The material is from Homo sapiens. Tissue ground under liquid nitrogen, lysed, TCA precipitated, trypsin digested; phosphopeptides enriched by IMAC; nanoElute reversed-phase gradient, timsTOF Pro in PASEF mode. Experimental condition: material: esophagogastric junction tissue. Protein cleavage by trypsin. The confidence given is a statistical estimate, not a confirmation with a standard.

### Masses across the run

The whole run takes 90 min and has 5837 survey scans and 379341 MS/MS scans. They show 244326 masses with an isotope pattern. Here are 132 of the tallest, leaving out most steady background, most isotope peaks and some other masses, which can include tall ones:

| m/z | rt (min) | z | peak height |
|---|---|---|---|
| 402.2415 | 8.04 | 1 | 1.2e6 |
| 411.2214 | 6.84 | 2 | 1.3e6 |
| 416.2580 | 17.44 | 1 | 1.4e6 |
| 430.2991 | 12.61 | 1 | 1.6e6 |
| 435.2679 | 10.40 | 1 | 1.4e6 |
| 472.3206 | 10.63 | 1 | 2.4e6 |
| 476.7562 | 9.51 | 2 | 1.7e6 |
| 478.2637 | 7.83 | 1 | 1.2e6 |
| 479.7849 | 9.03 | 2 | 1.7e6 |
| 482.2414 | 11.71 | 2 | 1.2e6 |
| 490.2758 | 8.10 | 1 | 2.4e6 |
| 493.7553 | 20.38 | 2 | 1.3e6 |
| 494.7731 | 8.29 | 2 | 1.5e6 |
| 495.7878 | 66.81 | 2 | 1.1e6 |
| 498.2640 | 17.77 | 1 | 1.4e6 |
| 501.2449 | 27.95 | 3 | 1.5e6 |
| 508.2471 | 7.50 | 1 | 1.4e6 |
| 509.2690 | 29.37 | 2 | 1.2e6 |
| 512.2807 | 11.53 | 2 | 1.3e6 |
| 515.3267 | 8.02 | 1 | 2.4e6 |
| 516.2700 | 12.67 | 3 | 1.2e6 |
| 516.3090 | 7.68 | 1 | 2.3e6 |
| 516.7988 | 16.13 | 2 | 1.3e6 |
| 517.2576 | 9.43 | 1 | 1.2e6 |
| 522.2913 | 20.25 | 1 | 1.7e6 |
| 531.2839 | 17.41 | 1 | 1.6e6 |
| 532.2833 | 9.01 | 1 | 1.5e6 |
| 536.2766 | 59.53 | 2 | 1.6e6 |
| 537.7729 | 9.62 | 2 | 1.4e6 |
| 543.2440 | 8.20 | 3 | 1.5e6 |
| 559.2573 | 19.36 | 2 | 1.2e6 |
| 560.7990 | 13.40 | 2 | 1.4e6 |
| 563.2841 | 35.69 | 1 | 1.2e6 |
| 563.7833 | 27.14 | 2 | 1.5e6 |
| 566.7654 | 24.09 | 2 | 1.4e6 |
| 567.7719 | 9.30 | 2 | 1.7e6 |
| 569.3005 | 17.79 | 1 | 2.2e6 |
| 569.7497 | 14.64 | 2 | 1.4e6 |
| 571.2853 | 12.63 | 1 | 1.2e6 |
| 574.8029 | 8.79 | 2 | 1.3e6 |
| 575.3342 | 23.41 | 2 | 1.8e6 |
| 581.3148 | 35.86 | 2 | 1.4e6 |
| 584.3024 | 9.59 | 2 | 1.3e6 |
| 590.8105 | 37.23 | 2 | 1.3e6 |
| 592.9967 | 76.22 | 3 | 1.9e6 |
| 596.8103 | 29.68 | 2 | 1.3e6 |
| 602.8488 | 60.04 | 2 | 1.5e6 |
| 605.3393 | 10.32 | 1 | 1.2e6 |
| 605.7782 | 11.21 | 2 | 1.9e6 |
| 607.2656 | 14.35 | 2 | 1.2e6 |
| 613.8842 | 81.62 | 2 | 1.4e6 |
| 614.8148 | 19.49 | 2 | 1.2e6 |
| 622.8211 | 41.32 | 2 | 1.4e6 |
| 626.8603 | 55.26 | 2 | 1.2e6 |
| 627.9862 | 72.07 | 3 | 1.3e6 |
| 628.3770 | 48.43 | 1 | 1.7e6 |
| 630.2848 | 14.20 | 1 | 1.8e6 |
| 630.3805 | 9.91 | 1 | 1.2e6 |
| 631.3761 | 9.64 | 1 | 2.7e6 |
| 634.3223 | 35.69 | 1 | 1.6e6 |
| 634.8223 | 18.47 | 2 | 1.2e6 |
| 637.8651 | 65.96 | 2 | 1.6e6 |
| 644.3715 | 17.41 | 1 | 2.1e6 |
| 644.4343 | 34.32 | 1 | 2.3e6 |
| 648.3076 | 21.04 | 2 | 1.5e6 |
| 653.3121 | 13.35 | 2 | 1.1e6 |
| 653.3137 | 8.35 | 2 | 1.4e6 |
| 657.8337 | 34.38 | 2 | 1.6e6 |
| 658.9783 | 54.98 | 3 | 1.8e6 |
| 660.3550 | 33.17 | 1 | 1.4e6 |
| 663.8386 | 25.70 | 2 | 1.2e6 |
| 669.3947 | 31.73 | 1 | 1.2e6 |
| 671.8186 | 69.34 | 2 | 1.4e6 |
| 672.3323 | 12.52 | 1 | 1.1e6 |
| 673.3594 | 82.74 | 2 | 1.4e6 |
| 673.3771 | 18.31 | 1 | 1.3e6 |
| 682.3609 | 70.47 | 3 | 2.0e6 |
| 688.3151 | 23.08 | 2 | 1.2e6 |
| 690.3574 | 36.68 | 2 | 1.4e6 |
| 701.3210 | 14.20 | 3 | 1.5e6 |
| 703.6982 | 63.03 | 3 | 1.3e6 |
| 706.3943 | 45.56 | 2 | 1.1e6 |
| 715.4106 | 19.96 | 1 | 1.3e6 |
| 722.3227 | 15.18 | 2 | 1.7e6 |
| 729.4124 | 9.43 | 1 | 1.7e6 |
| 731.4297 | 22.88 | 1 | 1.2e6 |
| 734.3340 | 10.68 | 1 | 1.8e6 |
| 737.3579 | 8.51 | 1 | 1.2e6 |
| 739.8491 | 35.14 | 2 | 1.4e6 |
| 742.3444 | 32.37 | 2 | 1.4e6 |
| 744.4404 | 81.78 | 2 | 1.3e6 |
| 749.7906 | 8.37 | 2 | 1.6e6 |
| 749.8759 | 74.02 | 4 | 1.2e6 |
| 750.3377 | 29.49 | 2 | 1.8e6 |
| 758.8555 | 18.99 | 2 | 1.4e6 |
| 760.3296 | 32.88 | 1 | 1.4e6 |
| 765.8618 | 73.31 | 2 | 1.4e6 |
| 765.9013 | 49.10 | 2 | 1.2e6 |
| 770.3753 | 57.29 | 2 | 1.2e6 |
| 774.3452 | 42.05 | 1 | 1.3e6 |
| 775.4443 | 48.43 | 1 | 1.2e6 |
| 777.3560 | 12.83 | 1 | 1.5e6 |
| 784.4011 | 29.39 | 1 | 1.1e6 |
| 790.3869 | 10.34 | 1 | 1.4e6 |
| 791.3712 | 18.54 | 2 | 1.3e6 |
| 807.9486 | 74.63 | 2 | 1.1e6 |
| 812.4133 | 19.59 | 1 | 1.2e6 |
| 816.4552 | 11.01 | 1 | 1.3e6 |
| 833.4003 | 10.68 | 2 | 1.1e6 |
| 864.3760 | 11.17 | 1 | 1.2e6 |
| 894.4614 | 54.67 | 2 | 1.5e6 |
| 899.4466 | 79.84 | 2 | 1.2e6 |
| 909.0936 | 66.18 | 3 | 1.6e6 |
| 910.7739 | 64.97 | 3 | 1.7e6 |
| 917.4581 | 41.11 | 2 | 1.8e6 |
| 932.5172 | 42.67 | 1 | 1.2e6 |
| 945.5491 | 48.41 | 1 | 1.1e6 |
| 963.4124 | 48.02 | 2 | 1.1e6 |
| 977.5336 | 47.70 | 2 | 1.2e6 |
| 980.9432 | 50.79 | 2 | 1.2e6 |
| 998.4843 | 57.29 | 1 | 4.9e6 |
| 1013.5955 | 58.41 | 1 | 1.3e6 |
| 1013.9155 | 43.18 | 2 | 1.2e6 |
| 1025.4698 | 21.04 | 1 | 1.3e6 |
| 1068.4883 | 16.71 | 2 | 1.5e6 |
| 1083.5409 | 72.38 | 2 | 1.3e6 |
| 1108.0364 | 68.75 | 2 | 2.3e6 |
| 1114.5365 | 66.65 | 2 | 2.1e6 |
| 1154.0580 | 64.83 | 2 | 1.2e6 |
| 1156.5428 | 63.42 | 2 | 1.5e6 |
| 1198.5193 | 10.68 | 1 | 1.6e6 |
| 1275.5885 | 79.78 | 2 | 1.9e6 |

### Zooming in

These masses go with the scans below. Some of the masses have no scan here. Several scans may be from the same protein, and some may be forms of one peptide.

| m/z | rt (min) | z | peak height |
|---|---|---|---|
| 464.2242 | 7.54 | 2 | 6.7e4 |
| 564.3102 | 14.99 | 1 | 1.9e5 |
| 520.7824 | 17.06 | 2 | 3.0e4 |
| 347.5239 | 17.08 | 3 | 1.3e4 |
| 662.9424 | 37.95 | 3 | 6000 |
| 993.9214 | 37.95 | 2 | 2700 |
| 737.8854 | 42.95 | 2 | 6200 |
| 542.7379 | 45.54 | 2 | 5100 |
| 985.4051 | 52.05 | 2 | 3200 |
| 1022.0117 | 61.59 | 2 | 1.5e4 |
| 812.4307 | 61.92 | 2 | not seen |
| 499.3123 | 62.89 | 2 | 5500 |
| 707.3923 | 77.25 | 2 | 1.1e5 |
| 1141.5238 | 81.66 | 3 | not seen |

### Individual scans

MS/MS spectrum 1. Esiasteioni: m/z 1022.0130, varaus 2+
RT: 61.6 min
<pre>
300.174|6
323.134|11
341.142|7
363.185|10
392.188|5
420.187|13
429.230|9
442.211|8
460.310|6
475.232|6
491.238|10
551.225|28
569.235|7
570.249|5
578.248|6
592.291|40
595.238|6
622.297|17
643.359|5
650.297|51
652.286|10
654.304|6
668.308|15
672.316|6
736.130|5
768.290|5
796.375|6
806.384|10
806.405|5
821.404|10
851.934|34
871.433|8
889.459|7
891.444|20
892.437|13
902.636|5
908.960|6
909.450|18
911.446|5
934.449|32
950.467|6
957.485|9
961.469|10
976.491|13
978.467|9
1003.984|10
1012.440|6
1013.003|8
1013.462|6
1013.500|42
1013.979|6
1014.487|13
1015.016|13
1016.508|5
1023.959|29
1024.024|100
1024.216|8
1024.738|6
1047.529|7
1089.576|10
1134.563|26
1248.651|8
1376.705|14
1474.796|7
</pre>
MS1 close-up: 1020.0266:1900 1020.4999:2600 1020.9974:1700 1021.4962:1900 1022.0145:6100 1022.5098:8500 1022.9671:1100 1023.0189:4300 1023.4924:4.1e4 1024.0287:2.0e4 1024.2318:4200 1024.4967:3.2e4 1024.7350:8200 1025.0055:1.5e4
Top hit: EPNPMVQLSIQDVTQESK (99%)
From: Extended synaptotagmin-1 (ESYT1, Q9BSJ8)
Fragment annotation:
363.185,y(3)
491.238,y(4)
592.291,y(5)
806.384,y(7)
934.449,y(8)
1047.529,y(9)
1134.563,y(10)
1474.796,y(13)
851.934,y(15)^2+
908.960,y(16)^2+
957.485,y(17)^2+
341.142,b(3)
569.235,b(5)
668.308,b(6)
796.375,b(7)
909.450,b(8)
323.134,b(3)-H2O
420.187,b(4)-H2O
551.225,b(5)-H2O
650.297,b(6)-H2O
891.444,b(8)-H2O
892.437,b(8)-NH3
978.467,b(9)-H2O
1013.003,prec-H2O^2+
1013.500,prec-NH3^2+
442.211,int. NPMV

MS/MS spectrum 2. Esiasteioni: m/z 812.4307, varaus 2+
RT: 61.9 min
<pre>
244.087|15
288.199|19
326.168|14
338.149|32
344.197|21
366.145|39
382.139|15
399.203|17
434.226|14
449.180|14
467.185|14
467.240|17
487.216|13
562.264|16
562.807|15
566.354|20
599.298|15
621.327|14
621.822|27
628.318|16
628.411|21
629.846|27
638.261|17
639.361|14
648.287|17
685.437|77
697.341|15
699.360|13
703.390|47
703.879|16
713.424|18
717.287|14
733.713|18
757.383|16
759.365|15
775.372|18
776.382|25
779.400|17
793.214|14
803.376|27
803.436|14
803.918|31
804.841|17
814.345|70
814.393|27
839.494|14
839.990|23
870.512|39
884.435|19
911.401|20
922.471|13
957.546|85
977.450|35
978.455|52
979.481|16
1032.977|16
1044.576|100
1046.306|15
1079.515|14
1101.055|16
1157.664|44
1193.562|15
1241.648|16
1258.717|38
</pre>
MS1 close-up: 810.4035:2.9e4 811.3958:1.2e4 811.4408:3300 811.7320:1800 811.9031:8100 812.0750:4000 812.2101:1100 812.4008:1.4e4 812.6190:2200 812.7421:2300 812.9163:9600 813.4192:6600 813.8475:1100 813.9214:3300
Top hit: W[+31.9898]FTLSSGQGQVLLR (90%)
From: Extended synaptotagmin-1 (ESYT1, Q9BSJ8)
Fragment annotation:
288.199,y(2)
628.411,y(5)
685.437,y(6)
870.512,y(8)
957.546,y(9)
1044.576,y(10)
1157.664,y(11)
1258.717,y(12)
703.390,y(13)^2+
366.145,b(2)
467.185,b(3)
449.180,b(3)-H2O
562.264,b(4)-H2O
338.149,a(2)
803.918,prec-NH3^2+

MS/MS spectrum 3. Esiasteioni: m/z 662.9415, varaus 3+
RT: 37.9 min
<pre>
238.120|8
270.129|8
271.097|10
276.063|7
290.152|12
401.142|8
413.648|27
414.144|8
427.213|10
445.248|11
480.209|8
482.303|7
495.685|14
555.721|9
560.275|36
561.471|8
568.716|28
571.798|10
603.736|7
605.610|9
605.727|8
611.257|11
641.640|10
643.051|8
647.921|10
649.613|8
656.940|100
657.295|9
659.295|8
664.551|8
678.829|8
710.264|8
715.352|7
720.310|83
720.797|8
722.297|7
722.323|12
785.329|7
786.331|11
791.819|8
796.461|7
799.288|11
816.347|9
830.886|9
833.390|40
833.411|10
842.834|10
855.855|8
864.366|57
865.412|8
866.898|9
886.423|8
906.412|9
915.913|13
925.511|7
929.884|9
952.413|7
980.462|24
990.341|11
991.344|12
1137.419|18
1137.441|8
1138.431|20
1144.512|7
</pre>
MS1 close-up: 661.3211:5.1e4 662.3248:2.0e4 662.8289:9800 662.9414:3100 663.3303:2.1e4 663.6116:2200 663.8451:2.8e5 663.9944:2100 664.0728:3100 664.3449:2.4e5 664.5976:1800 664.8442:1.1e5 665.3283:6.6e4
Top hit: QMGTEC[+57.0215]HYFIC[+57.0215]DVGNR (99%)
From: Short-chain dehydrogenase/reductase 3 (DHRS3, O75911)
Fragment annotation:
445.248,y(4)
560.275,y(5)
720.310,y(6)
833.390,y(7)
980.462,y(8)
720.797,y(11)^2+
785.329,y(12)^2+
864.366,y(14)^2+
929.884,y(15)^2+
855.855,y(14)-NH3^2+
401.142,b(4)-NH3
413.648,b(7)-H2O^2+
414.144,b(7)-NH3^2+
990.341,b(8)-NH3
1137.419,b(9)-NH3
568.716,b(9)-H2O^2+
656.940,prec-H2O^3+
276.063,int. C[+57.0215]D
991.344,b(8)-NH3 isotope
1138.431,b(9)-NH3 isotope

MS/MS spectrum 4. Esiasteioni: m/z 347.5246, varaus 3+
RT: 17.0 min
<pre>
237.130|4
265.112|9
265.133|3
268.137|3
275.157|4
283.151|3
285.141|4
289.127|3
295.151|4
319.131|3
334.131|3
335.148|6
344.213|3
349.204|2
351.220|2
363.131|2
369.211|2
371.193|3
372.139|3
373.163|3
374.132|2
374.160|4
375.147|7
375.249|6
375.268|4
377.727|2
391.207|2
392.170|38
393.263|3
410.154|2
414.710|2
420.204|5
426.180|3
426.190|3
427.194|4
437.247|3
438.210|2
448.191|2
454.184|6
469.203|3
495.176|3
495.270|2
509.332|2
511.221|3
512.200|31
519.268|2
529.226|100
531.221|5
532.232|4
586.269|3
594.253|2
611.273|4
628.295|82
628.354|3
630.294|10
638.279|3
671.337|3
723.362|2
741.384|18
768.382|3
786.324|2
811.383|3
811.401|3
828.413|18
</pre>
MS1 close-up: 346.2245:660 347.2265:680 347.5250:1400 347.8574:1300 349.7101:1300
Top hit: LVSIVHGC[+57.0215]R (99%)
From: Extended synaptotagmin-1 (ESYT1, Q9BSJ8)
Fragment annotation:
335.148,y(2)
392.170,y(3)
529.226,y(4)
628.295,y(5)
741.384,y(6)
371.193,y(6)^2+
828.413,y(7)
414.710,y(7)^2+
374.160,y(3)-H2O
375.147,y(3)-NH3
511.221,y(4)-H2O
512.200,y(4)-NH3
611.273,y(5)-NH3
811.383,y(7)-NH3
437.247,int. SIVH
454.184,int. VHGC[+57.0215]

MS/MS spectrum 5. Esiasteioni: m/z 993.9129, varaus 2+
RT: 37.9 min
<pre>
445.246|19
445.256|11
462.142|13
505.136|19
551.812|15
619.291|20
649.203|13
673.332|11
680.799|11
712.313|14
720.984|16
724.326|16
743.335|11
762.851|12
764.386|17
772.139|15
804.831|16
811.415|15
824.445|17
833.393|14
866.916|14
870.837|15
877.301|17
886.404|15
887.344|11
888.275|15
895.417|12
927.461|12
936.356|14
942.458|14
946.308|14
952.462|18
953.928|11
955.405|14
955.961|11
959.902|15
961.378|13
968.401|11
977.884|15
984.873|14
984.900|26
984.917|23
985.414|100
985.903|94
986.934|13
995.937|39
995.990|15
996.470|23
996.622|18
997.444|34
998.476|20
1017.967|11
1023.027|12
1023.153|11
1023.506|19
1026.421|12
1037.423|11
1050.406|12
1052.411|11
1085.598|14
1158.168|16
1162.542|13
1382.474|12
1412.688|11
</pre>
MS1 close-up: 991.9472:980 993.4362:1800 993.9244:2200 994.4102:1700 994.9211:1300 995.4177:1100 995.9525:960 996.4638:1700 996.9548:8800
Top hit: QMGTEC[+57.0215]HYFIC[+57.0215]DVGNR (60%)
From: Short-chain dehydrogenase/reductase 3 (DHRS3, O75911), if the peptide is right
Fragment annotation:
445.256,y(4)
833.393,y(7)
984.917,prec-H2O^2+
985.414,prec-NH3^2+

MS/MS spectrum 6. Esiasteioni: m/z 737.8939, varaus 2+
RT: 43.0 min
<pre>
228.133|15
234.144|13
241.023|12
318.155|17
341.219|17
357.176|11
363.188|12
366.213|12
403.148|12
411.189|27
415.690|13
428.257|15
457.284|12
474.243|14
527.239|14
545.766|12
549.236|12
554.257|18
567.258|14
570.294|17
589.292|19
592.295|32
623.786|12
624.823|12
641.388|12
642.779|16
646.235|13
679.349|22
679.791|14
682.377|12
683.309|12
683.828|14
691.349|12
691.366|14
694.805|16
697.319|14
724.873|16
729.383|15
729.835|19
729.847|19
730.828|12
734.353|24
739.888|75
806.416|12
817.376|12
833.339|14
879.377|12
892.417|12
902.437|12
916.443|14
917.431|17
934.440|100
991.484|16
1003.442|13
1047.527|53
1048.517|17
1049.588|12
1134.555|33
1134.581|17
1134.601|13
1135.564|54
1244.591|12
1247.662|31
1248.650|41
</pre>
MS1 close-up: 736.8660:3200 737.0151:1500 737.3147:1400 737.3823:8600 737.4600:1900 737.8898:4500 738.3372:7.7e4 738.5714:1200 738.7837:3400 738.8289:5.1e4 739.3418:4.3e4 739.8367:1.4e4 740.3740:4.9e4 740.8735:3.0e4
Against scan 1, this peptide measures about 568.24 Da lighter. Shared peaks include scan 1's y(3), y(5), y(8), y(9) and y(10). Moved by the same mass: that scan's b(7) to 228.133 (b(2) here), b(8) to 341.219 (b(3) here).
Top hit: VQLSIQDVTQESK (99%)
From: Extended synaptotagmin-1 (ESYT1, Q9BSJ8)
Fragment annotation:
234.144,y(2)
363.188,y(3)
592.295,y(5)
691.366,y(6)
934.440,y(8)
1047.527,y(9)
1134.555,y(10)
1247.662,y(11)
228.133,b(2)
341.219,b(3)
428.257,b(4)
916.443,y(8)-H2O
917.431,y(8)-NH3
679.349,y(12)-H2O^2+
729.383,prec-NH3^2+
357.176,int. IQD

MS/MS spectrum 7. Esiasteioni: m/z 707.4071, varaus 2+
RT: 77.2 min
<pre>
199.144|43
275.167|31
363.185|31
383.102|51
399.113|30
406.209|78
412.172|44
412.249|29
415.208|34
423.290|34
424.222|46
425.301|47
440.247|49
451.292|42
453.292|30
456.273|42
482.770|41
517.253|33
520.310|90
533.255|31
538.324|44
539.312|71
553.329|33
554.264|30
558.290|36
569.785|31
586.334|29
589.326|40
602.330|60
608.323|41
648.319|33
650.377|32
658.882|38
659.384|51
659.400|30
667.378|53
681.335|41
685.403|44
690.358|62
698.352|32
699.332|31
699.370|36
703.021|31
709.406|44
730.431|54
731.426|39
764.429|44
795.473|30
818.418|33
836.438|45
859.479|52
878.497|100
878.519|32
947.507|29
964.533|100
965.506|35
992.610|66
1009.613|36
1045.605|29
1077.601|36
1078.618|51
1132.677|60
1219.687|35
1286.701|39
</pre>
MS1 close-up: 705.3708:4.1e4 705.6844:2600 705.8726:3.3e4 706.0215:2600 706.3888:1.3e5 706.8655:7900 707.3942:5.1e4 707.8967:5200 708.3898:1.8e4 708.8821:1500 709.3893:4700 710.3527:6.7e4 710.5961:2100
Top hit: PPSAAILVVYLDR (60%)
From: Extended synaptotagmin-1 (ESYT1, Q9BSJ8), if the peptide is right
Fragment annotation:
764.429,y(6)
1132.677,y(10)
1219.687,y(11)
658.882,y(12)^2+
424.222,b(5)
650.377,b(7)
406.209,b(5)-H2O
659.384,y(12)^2+ isotope

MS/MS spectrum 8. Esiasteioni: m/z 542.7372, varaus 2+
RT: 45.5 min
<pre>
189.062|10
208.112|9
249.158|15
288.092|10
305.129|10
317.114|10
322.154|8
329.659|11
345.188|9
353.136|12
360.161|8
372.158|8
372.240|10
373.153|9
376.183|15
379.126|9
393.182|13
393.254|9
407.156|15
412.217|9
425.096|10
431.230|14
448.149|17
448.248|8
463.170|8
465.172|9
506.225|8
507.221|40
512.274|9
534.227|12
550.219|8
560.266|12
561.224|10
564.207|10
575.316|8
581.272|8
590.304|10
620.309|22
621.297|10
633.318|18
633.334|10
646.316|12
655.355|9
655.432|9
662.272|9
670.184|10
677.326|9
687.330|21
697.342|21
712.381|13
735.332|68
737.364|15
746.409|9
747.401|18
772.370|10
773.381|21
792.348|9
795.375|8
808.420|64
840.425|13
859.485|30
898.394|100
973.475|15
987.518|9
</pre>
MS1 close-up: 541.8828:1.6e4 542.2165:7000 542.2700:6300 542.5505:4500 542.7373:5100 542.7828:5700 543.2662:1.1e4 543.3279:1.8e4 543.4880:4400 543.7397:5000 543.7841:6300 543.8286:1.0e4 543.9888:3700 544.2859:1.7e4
Top hit: WYDLMDNK (99%)
From: Extended synaptotagmin-1 (ESYT1, Q9BSJ8)
Fragment annotation:
376.183,y(3)
507.221,y(4)
620.309,y(5)
735.332,y(6)
898.394,y(7)
465.172,b(3)
322.154,a(2)
534.227,prec-NH3^2+

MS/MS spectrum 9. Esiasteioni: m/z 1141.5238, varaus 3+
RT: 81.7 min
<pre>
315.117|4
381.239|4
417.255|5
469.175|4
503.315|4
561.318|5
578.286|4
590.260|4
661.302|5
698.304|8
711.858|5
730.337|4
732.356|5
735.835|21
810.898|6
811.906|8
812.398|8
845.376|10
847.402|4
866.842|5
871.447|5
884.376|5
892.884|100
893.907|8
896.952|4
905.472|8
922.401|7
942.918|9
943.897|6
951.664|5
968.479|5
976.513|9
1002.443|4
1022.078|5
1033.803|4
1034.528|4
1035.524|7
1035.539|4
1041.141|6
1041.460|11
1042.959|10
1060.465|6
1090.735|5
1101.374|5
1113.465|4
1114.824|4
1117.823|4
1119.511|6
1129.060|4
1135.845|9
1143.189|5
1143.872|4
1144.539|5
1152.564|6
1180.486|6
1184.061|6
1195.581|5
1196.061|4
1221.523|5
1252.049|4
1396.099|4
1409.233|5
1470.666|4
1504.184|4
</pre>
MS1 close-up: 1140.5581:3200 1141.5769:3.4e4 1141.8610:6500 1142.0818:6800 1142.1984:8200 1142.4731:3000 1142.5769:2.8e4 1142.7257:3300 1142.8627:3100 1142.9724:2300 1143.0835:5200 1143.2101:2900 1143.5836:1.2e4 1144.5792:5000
Top hit: ILYLDSSEIC[+57.0215]FPTVPGC[+57.0215]PGAWDVDSENPQR (60%)
From: Extended synaptotagmin-1 (ESYT1, Q9BSJ8), if the peptide is right
Fragment annotation:
730.337,y(6)
845.376,y(7)
1470.666,y(13)
735.835,y(13)^2+
892.884,y(16)^2+
1041.460,y(19)^2+
503.315,b(4)
1034.528,b(9)
884.376,y(16)-NH3^2+
1135.845,prec-NH3^3+
1035.539,b(9) isotope

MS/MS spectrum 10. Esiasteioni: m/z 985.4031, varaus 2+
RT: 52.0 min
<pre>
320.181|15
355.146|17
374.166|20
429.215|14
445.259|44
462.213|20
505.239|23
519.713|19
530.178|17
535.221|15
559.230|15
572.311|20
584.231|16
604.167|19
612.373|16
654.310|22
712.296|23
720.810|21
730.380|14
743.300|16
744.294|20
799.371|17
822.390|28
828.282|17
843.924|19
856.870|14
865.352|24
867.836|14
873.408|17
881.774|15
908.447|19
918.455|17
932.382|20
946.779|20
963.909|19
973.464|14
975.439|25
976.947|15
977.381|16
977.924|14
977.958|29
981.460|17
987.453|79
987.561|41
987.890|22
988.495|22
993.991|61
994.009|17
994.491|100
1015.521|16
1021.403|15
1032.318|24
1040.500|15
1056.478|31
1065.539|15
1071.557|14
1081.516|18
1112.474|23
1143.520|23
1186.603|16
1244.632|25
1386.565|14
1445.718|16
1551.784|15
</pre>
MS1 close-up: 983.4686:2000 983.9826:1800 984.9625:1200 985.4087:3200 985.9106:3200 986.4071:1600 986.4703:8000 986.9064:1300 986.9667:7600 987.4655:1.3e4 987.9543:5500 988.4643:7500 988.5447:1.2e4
Top hit: [-17.0265]-QMGTEC[+57.0215]HYFIC[+57.0215]DVGNR (60%)
From: Short-chain dehydrogenase/reductase 3 (DHRS3, O75911), if the peptide is right
Fragment annotation:
445.259,y(4)
1143.520,y(9)
720.810,y(11)^2+
712.296,y(11)-NH3^2+

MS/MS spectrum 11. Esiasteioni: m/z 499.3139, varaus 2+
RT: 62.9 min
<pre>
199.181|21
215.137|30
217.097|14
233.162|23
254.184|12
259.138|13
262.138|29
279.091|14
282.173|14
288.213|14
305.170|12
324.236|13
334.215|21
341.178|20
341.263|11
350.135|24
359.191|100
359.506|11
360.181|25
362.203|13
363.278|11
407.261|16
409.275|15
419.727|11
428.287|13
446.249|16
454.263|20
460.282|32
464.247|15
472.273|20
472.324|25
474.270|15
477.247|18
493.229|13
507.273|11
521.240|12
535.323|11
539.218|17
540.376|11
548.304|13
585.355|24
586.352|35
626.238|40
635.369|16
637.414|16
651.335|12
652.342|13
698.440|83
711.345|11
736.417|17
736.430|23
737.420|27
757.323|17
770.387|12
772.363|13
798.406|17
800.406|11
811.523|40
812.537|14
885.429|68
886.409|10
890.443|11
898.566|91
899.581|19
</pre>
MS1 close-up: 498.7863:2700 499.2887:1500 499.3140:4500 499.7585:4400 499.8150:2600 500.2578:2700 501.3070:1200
Top hit: VSLLLLPDK (99%)
From: Extended synaptotagmin-1 (ESYT1, Q9BSJ8)
Fragment annotation:
262.138,y(2)
359.191,y(3)
472.273,y(4)
585.355,y(5)
698.440,y(6)
811.523,y(7)
341.178,y(3)-H2O
454.263,y(4)-H2O

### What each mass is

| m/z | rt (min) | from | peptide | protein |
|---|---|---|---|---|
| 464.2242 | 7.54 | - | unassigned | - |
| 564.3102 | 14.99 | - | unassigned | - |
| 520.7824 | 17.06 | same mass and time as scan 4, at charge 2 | LVSIVHGC[+57.0215]R | ESYT1 |
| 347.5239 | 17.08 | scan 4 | LVSIVHGC[+57.0215]R | ESYT1 |
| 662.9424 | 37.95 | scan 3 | QMGTEC[+57.0215]HYFIC[+57.0215]DVGNR | DHRS3 |
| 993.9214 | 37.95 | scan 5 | QMGTEC[+57.0215]HYFIC[+57.0215]DVGNR (uncertain) | DHRS3, if the peptide is right |
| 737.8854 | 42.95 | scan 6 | VQLSIQDVTQESK | ESYT1 |
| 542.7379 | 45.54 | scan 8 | WYDLMDNK | ESYT1 |
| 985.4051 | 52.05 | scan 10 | [-17.0265]-QMGTEC[+57.0215]HYFIC[+57.0215]DVGNR (uncertain) | DHRS3, if the peptide is right |
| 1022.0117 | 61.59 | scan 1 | EPNPMVQLSIQDVTQESK | ESYT1 |
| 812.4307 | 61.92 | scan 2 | W[+31.9898]FTLSSGQGQVLLR | ESYT1 |
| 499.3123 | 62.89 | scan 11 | VSLLLLPDK | ESYT1 |
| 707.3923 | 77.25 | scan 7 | PPSAAILVVYLDR (uncertain) | ESYT1, if the peptide is right |
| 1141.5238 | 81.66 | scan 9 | ILYLDSSEIC[+57.0215]FPTVPGC[+57.0215]PGAWDVDSENPQR (uncertain) | ESYT1, if the peptide is right |

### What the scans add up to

- Scans 1, 2, 4, 6, 8 and 11: 6 peptides of Extended synaptotagmin-1 (ESYT1, Q9BSJ8). These scans cover residues 498-515, 894-907, 988-996, 1010-1018 and 1092-1099 of its 1104 residues. Scans 7 and 9 may belong here too.